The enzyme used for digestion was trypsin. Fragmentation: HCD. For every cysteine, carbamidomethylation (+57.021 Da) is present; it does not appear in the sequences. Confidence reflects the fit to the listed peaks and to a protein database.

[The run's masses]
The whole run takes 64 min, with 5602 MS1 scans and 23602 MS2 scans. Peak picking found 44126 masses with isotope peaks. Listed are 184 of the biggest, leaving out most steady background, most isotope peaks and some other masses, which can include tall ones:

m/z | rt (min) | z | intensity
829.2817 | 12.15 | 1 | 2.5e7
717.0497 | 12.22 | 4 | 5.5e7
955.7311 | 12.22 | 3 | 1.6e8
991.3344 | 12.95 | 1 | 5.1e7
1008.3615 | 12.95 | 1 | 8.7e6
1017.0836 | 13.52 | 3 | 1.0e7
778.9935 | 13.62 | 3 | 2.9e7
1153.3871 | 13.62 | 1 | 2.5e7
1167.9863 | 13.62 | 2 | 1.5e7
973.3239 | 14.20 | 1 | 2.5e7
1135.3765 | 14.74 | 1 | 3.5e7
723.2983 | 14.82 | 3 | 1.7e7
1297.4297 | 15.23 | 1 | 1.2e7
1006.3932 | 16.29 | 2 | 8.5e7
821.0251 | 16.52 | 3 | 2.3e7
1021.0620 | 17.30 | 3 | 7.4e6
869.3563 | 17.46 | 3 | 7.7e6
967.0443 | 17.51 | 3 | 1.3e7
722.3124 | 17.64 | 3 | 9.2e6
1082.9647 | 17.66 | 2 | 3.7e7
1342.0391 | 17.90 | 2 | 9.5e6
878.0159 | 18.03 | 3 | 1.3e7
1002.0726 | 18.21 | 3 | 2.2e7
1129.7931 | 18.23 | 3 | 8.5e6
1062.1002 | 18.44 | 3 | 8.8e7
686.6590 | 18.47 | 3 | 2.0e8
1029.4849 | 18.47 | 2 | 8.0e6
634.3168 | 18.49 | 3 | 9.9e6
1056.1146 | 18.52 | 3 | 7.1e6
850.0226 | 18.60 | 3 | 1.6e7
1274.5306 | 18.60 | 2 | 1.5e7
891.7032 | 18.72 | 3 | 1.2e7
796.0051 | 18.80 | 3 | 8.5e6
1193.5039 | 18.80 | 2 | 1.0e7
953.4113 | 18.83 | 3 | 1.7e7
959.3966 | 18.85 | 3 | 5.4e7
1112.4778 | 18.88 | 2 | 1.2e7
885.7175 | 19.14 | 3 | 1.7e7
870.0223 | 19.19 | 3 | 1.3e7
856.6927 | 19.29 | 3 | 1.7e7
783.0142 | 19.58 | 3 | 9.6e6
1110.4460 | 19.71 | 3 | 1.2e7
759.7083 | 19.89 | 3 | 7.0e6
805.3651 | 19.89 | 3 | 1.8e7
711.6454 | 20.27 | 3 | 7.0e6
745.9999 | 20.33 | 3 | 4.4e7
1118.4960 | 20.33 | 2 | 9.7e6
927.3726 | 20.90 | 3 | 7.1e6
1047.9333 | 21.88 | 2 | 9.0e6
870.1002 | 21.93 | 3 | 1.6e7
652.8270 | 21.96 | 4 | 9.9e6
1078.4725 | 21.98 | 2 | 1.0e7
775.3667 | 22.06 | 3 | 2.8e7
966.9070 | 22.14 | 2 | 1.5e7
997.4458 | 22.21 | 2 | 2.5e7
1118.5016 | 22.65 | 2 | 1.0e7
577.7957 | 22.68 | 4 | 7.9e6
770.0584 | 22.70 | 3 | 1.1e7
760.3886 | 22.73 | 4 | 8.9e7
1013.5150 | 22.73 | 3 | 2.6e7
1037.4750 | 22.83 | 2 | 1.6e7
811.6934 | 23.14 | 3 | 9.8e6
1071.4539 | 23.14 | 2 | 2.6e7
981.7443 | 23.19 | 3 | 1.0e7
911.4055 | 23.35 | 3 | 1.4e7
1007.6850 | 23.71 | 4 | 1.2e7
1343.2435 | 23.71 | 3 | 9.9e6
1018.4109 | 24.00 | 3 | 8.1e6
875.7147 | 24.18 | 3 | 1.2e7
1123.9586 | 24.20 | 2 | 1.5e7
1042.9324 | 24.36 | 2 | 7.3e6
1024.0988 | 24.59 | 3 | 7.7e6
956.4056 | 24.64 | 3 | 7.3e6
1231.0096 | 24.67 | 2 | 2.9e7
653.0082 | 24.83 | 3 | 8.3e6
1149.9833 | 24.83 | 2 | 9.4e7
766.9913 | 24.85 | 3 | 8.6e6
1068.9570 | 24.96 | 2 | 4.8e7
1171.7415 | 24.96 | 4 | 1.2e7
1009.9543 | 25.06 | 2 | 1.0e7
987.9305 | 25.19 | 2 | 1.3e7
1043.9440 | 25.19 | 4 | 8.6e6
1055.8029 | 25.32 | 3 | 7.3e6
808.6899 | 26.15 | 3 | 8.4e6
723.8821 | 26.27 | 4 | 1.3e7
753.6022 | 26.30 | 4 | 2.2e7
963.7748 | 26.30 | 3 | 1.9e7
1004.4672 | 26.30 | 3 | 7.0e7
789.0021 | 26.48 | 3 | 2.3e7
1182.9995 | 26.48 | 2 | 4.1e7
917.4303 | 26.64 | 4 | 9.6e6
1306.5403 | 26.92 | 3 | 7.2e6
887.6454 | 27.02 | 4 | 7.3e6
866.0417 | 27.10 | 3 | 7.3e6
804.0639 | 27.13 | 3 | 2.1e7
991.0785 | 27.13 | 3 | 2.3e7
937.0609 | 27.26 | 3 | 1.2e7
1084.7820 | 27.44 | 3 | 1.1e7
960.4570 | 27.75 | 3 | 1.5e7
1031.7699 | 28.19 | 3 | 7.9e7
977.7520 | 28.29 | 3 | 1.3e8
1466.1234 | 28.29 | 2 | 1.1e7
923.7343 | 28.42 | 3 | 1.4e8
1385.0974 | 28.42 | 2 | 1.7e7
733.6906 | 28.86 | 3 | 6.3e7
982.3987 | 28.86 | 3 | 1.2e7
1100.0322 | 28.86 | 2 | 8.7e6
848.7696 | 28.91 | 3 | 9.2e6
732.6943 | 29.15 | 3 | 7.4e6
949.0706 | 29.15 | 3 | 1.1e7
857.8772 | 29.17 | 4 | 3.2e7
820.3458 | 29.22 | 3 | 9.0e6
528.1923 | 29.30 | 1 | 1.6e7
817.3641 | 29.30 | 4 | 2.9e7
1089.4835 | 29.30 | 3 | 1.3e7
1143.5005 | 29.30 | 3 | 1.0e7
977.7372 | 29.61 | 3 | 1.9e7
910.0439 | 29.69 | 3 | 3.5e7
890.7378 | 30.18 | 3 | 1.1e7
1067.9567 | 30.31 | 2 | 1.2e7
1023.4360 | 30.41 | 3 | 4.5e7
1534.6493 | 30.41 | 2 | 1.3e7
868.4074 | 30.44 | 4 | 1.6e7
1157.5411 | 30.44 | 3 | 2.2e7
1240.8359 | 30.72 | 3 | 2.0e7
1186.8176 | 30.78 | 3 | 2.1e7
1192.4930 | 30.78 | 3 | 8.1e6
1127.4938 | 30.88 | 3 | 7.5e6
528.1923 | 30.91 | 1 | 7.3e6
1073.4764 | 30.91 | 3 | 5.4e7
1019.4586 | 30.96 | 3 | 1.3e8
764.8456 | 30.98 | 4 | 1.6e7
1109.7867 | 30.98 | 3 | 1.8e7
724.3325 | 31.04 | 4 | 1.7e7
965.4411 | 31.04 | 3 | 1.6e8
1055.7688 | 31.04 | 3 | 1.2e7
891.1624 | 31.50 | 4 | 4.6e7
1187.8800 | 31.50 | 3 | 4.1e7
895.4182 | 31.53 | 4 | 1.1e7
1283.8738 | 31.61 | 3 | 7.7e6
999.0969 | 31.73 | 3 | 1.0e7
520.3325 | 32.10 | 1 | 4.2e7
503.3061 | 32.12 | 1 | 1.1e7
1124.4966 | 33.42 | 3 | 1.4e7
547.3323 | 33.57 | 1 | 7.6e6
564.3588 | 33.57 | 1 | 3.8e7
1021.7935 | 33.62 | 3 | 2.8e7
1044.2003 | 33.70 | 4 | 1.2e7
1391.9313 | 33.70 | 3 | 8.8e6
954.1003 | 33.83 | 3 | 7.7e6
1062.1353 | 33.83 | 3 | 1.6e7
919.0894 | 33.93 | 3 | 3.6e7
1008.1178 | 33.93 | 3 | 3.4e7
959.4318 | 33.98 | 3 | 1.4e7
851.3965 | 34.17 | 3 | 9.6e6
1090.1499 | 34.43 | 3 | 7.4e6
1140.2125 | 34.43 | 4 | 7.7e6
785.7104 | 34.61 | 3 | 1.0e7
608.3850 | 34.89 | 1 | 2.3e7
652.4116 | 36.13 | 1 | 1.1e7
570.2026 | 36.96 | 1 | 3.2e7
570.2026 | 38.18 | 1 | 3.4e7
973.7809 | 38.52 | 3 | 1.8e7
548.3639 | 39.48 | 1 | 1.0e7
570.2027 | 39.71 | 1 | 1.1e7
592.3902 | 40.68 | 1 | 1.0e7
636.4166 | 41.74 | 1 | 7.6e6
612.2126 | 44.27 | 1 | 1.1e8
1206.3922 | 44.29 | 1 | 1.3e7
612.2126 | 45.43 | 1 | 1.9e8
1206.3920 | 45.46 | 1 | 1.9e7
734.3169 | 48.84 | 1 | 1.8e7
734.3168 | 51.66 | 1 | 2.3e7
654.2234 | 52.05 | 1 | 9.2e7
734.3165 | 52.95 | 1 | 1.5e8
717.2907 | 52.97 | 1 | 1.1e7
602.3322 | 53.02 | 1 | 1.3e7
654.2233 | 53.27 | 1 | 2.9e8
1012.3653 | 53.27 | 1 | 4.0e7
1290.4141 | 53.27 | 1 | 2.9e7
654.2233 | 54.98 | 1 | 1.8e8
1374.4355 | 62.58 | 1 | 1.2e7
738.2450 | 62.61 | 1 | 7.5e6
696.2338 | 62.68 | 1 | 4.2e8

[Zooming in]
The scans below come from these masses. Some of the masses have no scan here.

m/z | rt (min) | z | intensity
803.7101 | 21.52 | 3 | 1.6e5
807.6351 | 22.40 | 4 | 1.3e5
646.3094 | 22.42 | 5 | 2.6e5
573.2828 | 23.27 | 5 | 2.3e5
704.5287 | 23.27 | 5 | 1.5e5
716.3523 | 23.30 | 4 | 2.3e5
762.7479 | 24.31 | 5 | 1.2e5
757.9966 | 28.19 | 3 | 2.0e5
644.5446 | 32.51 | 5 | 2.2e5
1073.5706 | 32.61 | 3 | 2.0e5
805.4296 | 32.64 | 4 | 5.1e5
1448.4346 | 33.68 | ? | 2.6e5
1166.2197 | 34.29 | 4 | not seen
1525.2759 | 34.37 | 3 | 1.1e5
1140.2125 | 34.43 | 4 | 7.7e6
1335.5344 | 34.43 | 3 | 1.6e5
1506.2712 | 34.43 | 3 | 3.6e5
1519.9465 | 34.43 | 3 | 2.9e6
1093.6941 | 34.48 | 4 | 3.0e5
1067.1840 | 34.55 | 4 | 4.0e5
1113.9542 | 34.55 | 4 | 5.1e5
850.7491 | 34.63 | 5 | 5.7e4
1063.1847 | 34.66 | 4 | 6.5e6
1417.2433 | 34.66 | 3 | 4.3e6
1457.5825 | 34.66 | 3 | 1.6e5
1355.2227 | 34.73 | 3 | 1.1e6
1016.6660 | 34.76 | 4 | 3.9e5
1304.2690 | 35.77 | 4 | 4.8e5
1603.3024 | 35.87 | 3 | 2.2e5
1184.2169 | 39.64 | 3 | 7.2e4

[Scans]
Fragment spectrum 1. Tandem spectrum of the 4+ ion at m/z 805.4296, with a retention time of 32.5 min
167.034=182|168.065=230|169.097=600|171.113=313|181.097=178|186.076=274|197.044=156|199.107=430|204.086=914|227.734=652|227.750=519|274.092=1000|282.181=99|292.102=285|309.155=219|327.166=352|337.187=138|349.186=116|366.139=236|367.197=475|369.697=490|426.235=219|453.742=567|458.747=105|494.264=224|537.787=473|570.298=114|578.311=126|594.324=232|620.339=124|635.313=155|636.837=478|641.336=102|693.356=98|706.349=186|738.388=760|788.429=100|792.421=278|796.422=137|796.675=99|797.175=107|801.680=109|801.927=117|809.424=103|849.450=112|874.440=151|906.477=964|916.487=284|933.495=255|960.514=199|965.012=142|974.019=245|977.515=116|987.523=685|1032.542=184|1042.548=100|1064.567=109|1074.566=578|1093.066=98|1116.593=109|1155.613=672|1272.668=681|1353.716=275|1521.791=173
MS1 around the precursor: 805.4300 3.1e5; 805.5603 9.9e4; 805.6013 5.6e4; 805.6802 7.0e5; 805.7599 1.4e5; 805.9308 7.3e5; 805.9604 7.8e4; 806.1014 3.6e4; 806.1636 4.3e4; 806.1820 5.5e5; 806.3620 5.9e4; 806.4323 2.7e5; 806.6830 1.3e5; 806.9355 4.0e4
Labelled peaks: b2 at 169.10 | int PT-CO at 171.11 | int PT-H2O at 181.10 | int PT at 199.11 | b3 at 282.18 | int GPGP at 309.16 | int PTQ at 327.17 | int APAP at 337.19 | int PAPT at 367.20 | y8(2+) at 369.70 | int PTQV at 426.24 | y10(2+) at 453.74 | y12(2+) at 537.79 | y6 at 570.30 | int PAPTQV at 594.32 | b7 at 620.34 | y14(2+) at 636.84 | y7 at 641.34 | y8 at 738.39 | b9 at 788.43 | y9 at 809.42 | y18(2+) at 849.45 | y10 at 906.48 | b10 at 916.49 | y20(2+) at 933.50 | y11 at 977.52 | b11 at 987.52 | y22(2+) at 1032.54 | y12 at 1074.57 | y24(2+) at 1116.59 | b13 at 1155.61 | y14 at 1272.67 | b15 at 1353.72 | b17 at 1521.79
Assignment: APLPPSGPAQAPAPTPAPTQVPTPAPAPASGPGPR
Chance of being right: 0.98

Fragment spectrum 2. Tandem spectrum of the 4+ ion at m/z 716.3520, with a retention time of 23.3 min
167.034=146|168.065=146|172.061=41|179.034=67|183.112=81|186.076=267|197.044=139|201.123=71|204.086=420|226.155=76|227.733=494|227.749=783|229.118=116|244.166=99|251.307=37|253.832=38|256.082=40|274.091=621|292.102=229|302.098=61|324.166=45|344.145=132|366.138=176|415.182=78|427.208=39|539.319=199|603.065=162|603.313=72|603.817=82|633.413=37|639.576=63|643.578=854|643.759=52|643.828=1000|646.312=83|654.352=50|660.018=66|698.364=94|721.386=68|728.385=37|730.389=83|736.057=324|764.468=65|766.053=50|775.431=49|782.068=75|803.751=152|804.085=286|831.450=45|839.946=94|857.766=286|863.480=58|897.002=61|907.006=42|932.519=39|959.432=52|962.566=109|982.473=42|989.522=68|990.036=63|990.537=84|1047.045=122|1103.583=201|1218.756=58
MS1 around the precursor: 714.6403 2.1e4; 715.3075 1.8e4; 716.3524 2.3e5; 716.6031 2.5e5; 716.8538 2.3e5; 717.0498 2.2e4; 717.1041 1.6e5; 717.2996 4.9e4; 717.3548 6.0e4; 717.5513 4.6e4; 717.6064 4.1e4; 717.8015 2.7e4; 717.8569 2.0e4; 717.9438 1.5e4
Labelled peaks: oxonium HexNAc-2H2O at 168.07 | oxonium HexNAc-H2O at 186.08 | a2 at 201.12 | oxonium HexNAc at 204.09 | y2-H2O at 226.16 | b2 at 229.12 | y2 at 244.17 | oxonium NeuAc-H2O at 274.09 | oxonium NeuAc at 292.10 | int DDA at 302.10 | b3 at 344.15 | oxonium HexHexNAc at 366.14 | b4 at 415.18 | y5 at 539.32 | Y1(4+) at 603.07 | Y1(4+) iso1 at 603.31 | y18(3+) at 660.02 | y19(3+) at 698.36 | Y0(3+) at 736.06 | y7 at 764.47 | y14(2+) at 775.43 | Y1(3+) at 803.75 | Y1(3+) iso1 at 804.09 | y15(2+) at 839.95 | y9 at 962.57 | y18(2+) at 989.52 | y19(2+) at 1047.05 | Y0(2+) at 1103.58 | y11 at 1218.76
Assignment: LDDALEDTDKKPTPKPPTPK with O-linked sugar of composition HexNAc1Hex1NeuAc1 (+656.228 Da) (unlocalised)
Chance of being right: 0.90

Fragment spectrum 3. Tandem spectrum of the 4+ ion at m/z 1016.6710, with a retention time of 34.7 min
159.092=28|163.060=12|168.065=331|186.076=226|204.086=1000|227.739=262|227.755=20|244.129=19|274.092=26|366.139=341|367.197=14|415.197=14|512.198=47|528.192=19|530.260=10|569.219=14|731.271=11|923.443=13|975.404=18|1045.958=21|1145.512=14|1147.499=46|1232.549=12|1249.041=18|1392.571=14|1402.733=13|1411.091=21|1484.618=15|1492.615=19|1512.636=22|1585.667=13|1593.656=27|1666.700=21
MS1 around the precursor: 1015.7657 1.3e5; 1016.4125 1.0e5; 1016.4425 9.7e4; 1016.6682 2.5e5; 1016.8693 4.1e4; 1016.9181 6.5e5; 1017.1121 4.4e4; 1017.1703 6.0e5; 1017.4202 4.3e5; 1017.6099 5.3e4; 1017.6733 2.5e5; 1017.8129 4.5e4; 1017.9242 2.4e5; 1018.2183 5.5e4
Labelled peaks: W immonium at 159.09 | oxonium HexNAc-2H2O at 168.07 | oxonium HexNAc-H2O at 186.08 | oxonium HexNAc at 204.09 | oxonium HexHexNAc at 366.14 | y3 at 367.20 | b3 at 415.20 | oxonium HexHexNAcFuc at 512.20 | oxonium Hex2HexNAc at 528.19 | y4 at 530.26 | y8 at 975.40 | Y0(2+) at 1045.96 | y10 at 1145.51 | Y1(2+) at 1147.50 | y11 at 1232.55 | Y2(2+) at 1249.04 | y12 at 1392.57 | Y4(2+) at 1411.09
Assignment: LDWLGN[Glycan:HexNAc5Hex5Fuc1]CSGLNDESYGYK via the M+1 peak
Chance of being right: 0.90

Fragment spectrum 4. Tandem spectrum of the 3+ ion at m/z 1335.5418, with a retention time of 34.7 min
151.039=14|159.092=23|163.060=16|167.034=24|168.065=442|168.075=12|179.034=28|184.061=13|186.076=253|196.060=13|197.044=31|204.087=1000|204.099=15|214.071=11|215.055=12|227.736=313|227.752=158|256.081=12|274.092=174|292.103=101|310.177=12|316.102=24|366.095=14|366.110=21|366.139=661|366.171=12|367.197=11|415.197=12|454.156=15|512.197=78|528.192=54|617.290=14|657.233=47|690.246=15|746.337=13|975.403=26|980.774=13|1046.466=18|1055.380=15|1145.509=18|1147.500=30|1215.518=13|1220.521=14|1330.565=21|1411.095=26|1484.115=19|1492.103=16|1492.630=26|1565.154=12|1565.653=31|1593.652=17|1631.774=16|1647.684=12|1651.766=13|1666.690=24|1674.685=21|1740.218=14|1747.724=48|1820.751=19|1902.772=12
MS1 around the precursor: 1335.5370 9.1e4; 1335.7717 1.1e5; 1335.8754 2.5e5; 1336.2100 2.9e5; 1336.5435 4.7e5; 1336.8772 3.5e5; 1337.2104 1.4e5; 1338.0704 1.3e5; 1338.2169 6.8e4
Labelled peaks: W immonium at 159.09 | oxonium HexNAc-2H2O at 168.07 | oxonium HexNAc-H2O at 186.08 | oxonium HexNAc at 204.09 | oxonium NeuAc-H2O at 274.09 | oxonium NeuAc at 292.10 | y2 at 310.18 | oxonium HexHexNAc at 366.14 | y3 at 367.20 | b3 at 415.20 | oxonium Hex2HexNAc at 528.19 | y5 at 617.29 | oxonium HexHexNAcNeuAc at 657.23 | y6 at 746.34 | y8 at 975.40 | y10 at 1145.51 | Y1(2+) at 1147.50 | y11-NH3 at 1215.52 | Y4(2+) at 1411.10 | Y5(2+) at 1492.10
Assignment: LDWLGNCSGLNDESYGYK, glycosylated (about 1914 Da of glycan, composition uncertain)
Chance of being right: 0.90

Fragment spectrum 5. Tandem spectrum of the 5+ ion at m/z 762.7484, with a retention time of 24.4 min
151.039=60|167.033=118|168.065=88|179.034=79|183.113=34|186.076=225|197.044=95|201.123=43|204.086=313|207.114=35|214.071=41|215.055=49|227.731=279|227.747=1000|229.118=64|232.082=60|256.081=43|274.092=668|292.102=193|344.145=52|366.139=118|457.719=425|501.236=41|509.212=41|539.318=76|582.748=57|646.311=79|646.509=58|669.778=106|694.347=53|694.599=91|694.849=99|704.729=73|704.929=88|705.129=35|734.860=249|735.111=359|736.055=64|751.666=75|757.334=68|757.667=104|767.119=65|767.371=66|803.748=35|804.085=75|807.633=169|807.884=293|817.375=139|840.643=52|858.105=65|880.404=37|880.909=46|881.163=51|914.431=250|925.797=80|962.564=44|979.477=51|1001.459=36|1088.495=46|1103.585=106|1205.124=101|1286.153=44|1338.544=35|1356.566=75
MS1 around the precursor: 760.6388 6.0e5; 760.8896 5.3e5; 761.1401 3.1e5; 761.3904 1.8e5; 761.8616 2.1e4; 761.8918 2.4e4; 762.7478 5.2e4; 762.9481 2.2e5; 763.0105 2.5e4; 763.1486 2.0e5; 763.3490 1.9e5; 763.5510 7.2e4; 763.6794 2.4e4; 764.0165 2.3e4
Labelled peaks: none made
Assignment: unassigned

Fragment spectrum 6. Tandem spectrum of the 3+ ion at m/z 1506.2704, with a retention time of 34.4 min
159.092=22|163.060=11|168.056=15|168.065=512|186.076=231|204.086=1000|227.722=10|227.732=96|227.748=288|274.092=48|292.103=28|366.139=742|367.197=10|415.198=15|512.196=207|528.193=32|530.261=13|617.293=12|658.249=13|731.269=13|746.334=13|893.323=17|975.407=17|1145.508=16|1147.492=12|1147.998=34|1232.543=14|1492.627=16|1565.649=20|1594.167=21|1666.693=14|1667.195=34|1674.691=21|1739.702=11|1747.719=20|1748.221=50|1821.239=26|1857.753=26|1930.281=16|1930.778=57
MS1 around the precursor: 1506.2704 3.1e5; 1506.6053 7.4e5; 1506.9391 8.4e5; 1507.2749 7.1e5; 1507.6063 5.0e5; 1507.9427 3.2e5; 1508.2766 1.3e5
Labelled peaks: none made
Assignment: unassigned

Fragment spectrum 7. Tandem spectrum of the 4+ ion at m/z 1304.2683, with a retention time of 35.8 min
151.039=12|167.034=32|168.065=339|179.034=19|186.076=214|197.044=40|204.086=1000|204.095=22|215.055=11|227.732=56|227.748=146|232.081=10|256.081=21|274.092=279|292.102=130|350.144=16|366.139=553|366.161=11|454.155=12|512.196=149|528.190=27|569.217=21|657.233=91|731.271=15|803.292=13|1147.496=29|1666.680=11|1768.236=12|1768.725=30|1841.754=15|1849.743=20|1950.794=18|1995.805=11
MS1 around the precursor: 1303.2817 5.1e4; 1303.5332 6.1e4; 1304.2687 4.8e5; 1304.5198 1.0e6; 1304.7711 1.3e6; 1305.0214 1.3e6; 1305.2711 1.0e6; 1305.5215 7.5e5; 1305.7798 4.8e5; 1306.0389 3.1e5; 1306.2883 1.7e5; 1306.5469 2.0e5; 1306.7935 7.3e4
Labelled peaks: none made
Assignment: no reliable match

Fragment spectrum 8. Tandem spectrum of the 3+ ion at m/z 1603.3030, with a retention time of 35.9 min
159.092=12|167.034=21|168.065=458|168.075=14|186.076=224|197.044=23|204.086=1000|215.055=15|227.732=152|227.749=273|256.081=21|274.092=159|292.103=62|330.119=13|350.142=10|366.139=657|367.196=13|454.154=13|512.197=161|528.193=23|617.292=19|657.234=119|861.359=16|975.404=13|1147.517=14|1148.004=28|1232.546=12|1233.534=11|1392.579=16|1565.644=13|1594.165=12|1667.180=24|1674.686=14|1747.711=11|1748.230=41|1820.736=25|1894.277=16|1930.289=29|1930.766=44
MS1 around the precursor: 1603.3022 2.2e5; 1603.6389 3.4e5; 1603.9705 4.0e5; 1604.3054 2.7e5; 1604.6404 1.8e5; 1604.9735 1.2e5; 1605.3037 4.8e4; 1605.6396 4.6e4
Labelled peaks: none made
Assignment: unassigned

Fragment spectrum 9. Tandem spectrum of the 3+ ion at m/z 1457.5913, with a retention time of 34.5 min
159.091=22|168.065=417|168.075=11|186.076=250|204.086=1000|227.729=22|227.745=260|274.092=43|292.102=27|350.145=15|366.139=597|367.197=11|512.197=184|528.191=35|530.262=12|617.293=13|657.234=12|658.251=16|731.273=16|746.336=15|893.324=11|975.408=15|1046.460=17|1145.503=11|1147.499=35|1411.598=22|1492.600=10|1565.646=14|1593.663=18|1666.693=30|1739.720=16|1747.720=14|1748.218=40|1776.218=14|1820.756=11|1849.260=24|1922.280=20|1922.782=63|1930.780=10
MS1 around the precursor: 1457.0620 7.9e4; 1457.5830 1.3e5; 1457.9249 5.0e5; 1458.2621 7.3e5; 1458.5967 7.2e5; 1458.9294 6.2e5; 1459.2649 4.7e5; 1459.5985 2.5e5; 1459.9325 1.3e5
Labelled peaks: none made
Assignment: no reliable match

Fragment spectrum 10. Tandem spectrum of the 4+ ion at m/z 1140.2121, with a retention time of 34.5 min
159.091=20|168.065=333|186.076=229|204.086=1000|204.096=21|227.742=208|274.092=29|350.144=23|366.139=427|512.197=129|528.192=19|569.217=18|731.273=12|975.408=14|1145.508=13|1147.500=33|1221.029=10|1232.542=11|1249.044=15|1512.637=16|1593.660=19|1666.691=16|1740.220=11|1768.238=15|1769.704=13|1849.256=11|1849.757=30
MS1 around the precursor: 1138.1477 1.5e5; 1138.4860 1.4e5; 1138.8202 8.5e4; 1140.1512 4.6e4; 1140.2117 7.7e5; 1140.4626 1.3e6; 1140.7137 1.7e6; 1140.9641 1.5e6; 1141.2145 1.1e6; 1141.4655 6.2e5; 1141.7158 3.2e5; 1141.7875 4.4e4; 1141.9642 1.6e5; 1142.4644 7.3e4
Labelled peaks: none made
Assignment: no confident match

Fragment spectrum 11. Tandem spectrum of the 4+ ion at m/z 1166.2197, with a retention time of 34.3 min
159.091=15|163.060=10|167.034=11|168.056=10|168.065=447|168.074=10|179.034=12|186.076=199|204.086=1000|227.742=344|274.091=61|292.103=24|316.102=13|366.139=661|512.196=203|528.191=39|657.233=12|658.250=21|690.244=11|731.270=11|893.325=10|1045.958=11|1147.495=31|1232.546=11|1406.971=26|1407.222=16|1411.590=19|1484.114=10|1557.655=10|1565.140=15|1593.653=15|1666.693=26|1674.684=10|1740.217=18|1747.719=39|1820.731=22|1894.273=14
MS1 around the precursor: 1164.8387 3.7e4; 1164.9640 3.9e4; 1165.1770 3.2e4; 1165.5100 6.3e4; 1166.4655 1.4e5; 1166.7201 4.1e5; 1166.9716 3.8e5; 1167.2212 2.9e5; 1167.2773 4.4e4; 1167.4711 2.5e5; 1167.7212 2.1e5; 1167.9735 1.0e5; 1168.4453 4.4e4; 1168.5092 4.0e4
Labelled peaks: none made
Assignment: unassigned

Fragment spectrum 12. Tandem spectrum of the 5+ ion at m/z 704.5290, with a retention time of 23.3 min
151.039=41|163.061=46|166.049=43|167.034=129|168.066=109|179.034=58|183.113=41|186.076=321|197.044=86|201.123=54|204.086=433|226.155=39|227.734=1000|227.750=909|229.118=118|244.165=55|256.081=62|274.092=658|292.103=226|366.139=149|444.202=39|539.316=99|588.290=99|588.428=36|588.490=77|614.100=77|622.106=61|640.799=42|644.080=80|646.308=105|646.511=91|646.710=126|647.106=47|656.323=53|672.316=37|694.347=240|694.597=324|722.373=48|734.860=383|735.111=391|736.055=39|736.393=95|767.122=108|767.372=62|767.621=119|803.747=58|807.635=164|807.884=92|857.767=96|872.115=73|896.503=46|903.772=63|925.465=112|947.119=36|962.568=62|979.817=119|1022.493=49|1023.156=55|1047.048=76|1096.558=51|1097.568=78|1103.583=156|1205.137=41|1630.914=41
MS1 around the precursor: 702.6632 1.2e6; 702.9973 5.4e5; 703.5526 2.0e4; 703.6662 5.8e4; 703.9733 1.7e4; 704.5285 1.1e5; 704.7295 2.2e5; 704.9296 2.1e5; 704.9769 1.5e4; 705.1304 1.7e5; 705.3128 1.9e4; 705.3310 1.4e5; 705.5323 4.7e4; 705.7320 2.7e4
Labelled peaks: none made
Assignment: none found

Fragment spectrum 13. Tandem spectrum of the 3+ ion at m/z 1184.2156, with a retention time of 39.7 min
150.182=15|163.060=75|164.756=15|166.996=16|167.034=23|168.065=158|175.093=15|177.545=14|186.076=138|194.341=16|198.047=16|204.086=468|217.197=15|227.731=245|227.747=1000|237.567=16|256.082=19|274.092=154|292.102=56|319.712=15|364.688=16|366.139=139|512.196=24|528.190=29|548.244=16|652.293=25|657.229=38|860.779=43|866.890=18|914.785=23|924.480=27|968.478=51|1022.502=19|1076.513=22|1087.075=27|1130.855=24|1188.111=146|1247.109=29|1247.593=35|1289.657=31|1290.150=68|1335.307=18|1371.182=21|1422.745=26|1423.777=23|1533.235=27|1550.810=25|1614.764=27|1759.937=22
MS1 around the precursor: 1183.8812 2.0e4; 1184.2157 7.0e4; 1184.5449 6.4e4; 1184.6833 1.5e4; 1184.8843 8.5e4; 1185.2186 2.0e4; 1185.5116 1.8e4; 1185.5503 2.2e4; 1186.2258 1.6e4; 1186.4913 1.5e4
Labelled peaks: none made
Assignment: unidentified

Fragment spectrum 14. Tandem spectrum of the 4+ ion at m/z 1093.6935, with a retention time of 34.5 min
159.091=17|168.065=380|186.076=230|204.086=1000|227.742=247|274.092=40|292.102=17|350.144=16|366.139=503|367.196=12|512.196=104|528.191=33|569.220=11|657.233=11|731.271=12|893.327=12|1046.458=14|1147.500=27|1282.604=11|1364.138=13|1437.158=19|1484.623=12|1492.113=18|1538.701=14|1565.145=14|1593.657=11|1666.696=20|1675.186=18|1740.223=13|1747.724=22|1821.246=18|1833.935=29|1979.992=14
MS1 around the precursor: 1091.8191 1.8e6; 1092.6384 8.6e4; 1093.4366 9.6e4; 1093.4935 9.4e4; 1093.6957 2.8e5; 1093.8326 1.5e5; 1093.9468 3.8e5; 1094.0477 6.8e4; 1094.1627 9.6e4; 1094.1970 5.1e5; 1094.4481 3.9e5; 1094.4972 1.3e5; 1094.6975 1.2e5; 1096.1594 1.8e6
Labelled peaks: none made
Assignment: no reliable match

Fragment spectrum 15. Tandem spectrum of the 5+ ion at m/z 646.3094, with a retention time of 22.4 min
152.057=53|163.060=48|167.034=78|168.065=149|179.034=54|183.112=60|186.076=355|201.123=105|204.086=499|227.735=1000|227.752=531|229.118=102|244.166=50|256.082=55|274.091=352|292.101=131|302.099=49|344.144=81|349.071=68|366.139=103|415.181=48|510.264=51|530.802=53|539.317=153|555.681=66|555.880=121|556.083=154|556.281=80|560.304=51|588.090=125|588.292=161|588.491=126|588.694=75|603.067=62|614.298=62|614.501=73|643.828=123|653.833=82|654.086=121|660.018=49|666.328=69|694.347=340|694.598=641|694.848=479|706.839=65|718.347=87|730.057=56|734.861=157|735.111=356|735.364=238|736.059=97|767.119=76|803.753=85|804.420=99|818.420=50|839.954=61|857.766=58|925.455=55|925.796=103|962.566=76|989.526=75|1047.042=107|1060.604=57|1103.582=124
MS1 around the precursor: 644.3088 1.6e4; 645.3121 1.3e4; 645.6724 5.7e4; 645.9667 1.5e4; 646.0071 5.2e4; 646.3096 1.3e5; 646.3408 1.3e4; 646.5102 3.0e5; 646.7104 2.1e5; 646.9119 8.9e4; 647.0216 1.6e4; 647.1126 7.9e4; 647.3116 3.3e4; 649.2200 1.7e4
Labelled peaks: oxonium HexNAc-2H2O at 168.07 | oxonium HexNAc-H2O at 186.08 | a2 at 201.12 | oxonium HexNAc at 204.09 | b2 at 229.12 | y2 at 244.17 | oxonium NeuAc-H2O at 274.09 | oxonium NeuAc at 292.10 | int DDA at 302.10 | b3 at 344.14 | oxonium HexHexNAc at 366.14 | b4 at 415.18 | y5 at 539.32 | y15(3+) at 560.30 | Y1(4+) at 603.07 | y18(3+) at 660.02 | Y0(3+) at 736.06 | Y1(3+) at 803.75 | y15(2+) at 839.95 | y9 at 962.57 | y18(2+) at 989.53 | y19(2+) at 1047.04 | Y0(2+) at 1103.58
Assignment: LDDALEDTDKKPTPKPPTPK with O-linked sugar of composition HexNAc2Hex2NeuAc1 (+1021.360 Da); the site is not settled
Chance of being right: 0.90

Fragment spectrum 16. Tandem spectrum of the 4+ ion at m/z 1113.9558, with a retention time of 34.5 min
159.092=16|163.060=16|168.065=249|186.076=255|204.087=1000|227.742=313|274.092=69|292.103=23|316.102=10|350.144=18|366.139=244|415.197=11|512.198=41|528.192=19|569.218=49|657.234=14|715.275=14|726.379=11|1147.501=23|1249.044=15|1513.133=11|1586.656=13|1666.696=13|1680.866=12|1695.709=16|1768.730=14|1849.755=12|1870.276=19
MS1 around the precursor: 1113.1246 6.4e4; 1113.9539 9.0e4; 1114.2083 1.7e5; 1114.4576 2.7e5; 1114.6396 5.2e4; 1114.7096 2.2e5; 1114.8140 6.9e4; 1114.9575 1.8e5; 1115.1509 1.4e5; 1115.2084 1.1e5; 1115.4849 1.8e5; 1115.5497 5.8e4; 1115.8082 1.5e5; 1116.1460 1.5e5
Labelled peaks: none made
Assignment: not identified

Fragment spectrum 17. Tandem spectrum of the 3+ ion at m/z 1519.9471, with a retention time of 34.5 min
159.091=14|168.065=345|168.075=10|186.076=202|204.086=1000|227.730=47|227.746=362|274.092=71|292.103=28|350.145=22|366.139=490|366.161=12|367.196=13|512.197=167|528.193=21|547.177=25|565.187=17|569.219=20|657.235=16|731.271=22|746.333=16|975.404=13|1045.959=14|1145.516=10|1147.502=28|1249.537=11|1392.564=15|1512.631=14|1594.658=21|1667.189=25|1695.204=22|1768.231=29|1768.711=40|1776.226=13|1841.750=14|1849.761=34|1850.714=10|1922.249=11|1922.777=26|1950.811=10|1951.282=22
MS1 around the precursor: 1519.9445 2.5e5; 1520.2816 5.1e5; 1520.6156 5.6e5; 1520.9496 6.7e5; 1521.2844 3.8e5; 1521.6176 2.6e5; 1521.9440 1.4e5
Labelled peaks: W immonium at 159.09 | oxonium HexNAc-2H2O at 168.07 | oxonium HexNAc-H2O at 186.08 | oxonium HexNAc at 204.09 | oxonium NeuAc-H2O at 274.09 | oxonium NeuAc at 292.10 | oxonium HexHexNAc at 366.14 | y3 at 367.20 | oxonium HexHexNAcFuc at 512.20 | oxonium Hex2HexNAc at 528.19 | oxonium HexHexNAcNeuAc at 657.24 | y6 at 746.33 | y8 at 975.40 | Y0(2+) at 1045.96 | y10 at 1145.52 | Y1(2+) at 1147.50 | y12 at 1392.56
Assignment: LDWLGN[Glycan:HexNAc6Hex5Fuc1NeuAc1]CSGLNDESYGYK via the M+1 peak
Chance of being right: 0.90

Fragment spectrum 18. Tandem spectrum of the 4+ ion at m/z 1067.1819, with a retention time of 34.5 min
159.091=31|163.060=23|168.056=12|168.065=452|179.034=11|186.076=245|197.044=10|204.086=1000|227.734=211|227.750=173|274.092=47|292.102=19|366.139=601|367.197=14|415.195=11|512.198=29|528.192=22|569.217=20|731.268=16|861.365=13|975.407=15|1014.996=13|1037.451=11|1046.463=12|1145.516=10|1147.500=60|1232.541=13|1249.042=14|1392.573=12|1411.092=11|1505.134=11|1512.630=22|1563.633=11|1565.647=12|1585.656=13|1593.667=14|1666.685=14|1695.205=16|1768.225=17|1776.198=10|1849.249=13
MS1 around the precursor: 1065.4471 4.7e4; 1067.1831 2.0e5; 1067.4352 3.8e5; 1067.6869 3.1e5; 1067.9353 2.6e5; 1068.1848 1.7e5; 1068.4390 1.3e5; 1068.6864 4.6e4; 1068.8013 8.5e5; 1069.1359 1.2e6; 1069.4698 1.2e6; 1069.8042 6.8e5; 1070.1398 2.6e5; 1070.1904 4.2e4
Labelled peaks: W immonium at 159.09 | oxonium HexNAc-2H2O at 168.07 | oxonium HexNAc-H2O at 186.08 | oxonium HexNAc at 204.09 | oxonium HexHexNAc at 366.14 | y3 at 367.20 | b3 at 415.20 | oxonium HexHexNAcFuc at 512.20 | oxonium Hex2HexNAc at 528.19 | y7 at 861.37 | y8 at 975.41 | y10 at 1145.52 | Y1(2+) at 1147.50 | y11 at 1232.54 | Y2(2+) at 1249.04 | y12 at 1392.57 | Y4(2+) at 1411.09 | y14 at 1563.63
Assignment: LDWLGNCSGLNDESYGYK, glycosylated (about 2175 Da of glycan, composition uncertain)
Chance of being right: 0.90

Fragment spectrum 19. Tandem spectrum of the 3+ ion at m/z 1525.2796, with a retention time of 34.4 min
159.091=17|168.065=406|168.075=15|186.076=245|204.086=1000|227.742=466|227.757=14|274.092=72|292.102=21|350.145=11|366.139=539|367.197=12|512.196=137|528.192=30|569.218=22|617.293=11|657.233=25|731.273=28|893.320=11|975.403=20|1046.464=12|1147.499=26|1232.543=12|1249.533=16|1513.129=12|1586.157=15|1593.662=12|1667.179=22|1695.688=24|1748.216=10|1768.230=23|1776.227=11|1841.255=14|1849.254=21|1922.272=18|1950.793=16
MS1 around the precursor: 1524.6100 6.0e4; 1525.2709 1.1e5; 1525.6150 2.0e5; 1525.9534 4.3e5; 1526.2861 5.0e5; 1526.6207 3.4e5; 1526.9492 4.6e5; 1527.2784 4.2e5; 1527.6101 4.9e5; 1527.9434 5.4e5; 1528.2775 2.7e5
Labelled peaks: none made
Assignment: unknown

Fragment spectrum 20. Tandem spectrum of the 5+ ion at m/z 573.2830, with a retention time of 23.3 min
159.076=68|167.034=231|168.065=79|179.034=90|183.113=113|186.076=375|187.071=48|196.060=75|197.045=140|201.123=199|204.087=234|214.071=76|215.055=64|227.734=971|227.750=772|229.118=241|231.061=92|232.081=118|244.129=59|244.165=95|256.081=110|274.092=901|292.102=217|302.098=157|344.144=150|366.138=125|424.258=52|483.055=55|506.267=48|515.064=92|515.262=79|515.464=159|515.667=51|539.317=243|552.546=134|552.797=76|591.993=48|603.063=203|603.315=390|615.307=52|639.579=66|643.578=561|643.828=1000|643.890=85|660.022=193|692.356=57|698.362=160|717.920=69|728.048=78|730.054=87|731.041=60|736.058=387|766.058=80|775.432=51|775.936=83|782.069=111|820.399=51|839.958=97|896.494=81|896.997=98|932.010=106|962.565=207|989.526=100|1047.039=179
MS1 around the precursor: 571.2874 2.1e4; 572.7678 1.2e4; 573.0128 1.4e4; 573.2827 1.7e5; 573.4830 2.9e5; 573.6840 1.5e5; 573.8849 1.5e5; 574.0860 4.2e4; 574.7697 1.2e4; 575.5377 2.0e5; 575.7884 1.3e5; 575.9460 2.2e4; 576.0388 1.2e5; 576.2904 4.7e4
Labelled peaks: int DA-CO at 159.08 | oxonium HexNAc-2H2O at 168.07 | oxonium HexNAc-H2O at 186.08 | int DA at 187.07 | a2 at 201.12 | oxonium HexNAc at 204.09 | b2 at 229.12 | int DD at 231.06 | int DK at 244.13 | y2 at 244.17 | oxonium NeuAc-H2O at 274.09 | oxonium NeuAc at 292.10 | int DDA at 302.10 | b3 at 344.14 | oxonium HexHexNAc at 366.14 | y4-H2O at 424.26 | y5 at 539.32 | Y1(4+) at 603.06 | Y1(4+) iso1 at 603.32 | y18(3+) at 660.02 | y19(3+) at 698.36 | y13(2+) at 717.92 | Y0(3+) at 736.06 | y14(2+) at 775.43 | y14(2+) iso1 at 775.94 | y15(2+) at 839.96 | y16(2+) at 896.49 | y16(2+) iso1 at 897.00 | y17(2+) at 932.01 | y9 at 962.57 | y18(2+) at 989.53 | y19(2+) at 1047.04
Assignment: LDDALEDTDKKPTPKPPTPK + O-linked sugar of composition HexNAc1Hex1NeuAc1 (+656.228 Da) (site open)
Chance of being right: 0.90

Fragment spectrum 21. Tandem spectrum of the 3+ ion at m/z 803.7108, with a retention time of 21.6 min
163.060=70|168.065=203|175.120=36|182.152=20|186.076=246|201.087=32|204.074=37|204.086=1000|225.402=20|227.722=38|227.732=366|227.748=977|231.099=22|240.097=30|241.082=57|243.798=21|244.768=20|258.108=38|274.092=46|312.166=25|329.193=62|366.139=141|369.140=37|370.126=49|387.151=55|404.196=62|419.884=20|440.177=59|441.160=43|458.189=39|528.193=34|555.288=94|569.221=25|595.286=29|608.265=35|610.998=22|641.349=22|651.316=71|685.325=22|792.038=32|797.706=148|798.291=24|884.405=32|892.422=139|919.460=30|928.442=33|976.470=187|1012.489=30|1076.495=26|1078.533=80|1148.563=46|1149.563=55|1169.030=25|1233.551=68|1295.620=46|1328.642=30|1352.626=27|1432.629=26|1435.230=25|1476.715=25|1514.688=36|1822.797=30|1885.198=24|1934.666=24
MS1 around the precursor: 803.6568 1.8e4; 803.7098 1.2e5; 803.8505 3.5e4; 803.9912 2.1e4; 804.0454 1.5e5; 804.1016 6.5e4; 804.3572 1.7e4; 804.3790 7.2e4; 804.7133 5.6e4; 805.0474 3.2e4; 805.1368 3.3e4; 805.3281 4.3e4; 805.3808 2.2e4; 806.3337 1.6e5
Labelled peaks: y1 at 175.12 | b2-H2O at 240.10 | b2-NH3 at 241.08 | b2 at 258.11 | y3-NH3 at 312.17 | y3 at 329.19 | b3-H2O at 369.14 | b3-NH3 at 370.13 | b3 at 387.15 | b4-H2O at 440.18 | b4-NH3 at 441.16 | b4 at 458.19 | y5 at 555.29 | b6-H2O at 608.27 | parent-H2O(3+) at 797.71 | y17(2+) at 892.42 | y19(2+) at 976.47 | y13 at 1328.64
Assignment: QEEAPAPTQEDTGATEAKPEPGR
Chance of being right: 0.90

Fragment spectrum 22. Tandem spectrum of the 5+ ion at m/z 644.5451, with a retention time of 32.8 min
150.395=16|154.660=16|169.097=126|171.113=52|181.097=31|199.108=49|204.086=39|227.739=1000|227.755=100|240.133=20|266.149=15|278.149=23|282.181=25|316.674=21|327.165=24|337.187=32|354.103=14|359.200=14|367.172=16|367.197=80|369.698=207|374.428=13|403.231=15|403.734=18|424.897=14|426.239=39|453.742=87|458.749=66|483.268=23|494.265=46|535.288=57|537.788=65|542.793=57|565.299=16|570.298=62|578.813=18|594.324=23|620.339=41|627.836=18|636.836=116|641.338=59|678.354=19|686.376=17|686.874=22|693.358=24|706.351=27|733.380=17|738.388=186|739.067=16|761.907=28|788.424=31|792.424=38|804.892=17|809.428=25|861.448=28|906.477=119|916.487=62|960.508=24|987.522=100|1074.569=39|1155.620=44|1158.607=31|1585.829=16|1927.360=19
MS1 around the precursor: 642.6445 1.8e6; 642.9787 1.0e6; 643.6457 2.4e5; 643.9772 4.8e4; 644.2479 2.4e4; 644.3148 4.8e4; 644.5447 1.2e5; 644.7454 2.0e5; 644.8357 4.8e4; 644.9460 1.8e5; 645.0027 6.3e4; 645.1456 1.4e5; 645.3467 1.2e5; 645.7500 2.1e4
The same neutral mass as scan 1, in a different charge state and at about the same time. The peaks in common include scan 1's y8, y8(2+), y9, y10, y10(2+), y12, y12(2+) and y14(2+).
Labelled peaks: b2 at 169.10 | int PT-CO at 171.11 | int PT-H2O at 181.10 | int PT at 199.11 | int APA at 240.13 | int PAP at 266.15 | b3 at 282.18 | int PTQ at 327.17 | int APAP at 337.19 | int PAPT at 367.20 | y8(2+) at 369.70 | y10(2+) at 453.74 | y5 at 483.27 | int PAPTPA at 535.29 | y12(2+) at 537.79 | int PTPAPT at 565.30 | y6 at 570.30 | int PAPTQV at 594.32 | b7 at 620.34 | y14-H2O(2+) at 627.84 | y14(2+) at 636.84 | y7 at 641.34 | y15(2+) at 686.38 | y15(2+) iso1 at 686.87 | y8 at 738.39 | b9 at 788.42 | y9 at 809.43 | y10 at 906.48 | b10 at 916.49 | b11 at 987.52 | y12 at 1074.57 | b13 at 1155.62
Assignment: APLPPSGPAQAPAPTPAPTQVPTPAPAPASGPGPR
Chance of being right: 0.99

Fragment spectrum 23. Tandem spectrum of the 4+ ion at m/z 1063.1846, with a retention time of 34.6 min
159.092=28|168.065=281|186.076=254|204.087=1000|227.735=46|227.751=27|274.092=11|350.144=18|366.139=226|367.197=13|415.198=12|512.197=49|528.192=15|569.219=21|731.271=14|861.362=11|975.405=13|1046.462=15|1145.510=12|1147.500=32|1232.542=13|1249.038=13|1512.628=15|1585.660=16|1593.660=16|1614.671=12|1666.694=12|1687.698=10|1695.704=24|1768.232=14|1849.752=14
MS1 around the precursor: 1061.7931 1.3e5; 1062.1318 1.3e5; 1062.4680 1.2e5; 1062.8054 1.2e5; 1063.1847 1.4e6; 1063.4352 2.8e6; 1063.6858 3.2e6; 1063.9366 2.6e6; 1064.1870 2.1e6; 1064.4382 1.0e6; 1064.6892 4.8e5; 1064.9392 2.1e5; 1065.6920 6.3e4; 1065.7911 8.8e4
Labelled peaks: W immonium at 159.09 | oxonium HexNAc-2H2O at 168.07 | oxonium HexNAc-H2O at 186.08 | oxonium HexNAc at 204.09 | oxonium HexHexNAc at 366.14 | y3 at 367.20 | b3 at 415.20 | oxonium HexHexNAcFuc at 512.20 | oxonium Hex2HexNAc at 528.19 | y7 at 861.36 | y8 at 975.41 | y10 at 1145.51 | Y1(2+) at 1147.50 | y11 at 1232.54 | Y2(2+) at 1249.04
Assignment: LDWLGNCSGLNDESYGYK plus an N-glycan near 2159 Da; its composition is open
Chance of being right: 0.90

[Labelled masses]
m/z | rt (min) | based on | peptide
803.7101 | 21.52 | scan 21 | QEEAPAPTQEDTGATEAKPEPGR
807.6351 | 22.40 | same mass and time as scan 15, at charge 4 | LDDALEDTDKKPTPKPPTPK, carrying O-linked sugar of composition HexNAc2Hex2NeuAc1 (+1021.360 Da) at an undetermined site
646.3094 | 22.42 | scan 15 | LDDALEDTDKKPTPKPPTPK, carrying O-linked sugar of composition HexNAc2Hex2NeuAc1 (+1021.360 Da) at an undetermined site
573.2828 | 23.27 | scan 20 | LDDALEDTDKKPTPKPPTPK, carrying O-linked sugar of composition HexNAc1Hex1NeuAc1 (+656.228 Da) at an undetermined site
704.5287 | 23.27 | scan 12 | unknown
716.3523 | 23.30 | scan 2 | LDDALEDTDKKPTPKPPTPK, carrying O-linked sugar of composition HexNAc1Hex1NeuAc1 (+656.228 Da) at an undetermined site
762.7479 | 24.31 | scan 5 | unknown
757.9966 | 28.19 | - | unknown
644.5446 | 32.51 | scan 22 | APLPPSGPAQAPAPTPAPTQVPTPAPAPASGPGPR
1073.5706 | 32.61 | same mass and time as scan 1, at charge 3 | APLPPSGPAQAPAPTPAPTQVPTPAPAPASGPGPR
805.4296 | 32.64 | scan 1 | APLPPSGPAQAPAPTPAPTQVPTPAPAPASGPGPR
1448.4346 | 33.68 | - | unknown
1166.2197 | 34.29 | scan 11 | unknown
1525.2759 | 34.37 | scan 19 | unknown
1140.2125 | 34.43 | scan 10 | unknown
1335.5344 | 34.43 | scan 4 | LDWLGNCSGLNDESYGYK carrying about 1914 Da of N-glycan of unsettled composition
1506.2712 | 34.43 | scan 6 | unknown
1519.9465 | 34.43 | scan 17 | LDWLGN[Glycan:HexNAc6Hex5Fuc1NeuAc1]CSGLNDESYGYK via the M+1 peak
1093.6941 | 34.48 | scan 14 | unknown
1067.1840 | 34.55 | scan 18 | LDWLGNCSGLNDESYGYK carrying about 2175 Da of N-glycan of unsettled composition
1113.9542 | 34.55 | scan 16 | unknown
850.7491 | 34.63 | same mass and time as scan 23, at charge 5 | LDWLGNCSGLNDESYGYK plus an N-glycan near 2159 Da; its composition is open
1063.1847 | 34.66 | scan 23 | LDWLGNCSGLNDESYGYK with an N-glycan of about 2159 Da, composition not settled
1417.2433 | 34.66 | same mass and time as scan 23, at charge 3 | LDWLGNCSGLNDESYGYK with an N-glycan of about 2159 Da, composition not settled
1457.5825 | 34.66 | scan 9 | unknown
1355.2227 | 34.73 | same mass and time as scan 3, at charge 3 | LDWLGN[Glycan:HexNAc5Hex5Fuc1]CSGLNDESYGYK via the M+1 peak
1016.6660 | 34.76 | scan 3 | LDWLGN[Glycan:HexNAc5Hex5Fuc1]CSGLNDESYGYK via the M+1 peak
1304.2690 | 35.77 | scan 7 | unknown
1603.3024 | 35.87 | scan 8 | unknown
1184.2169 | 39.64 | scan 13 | unknown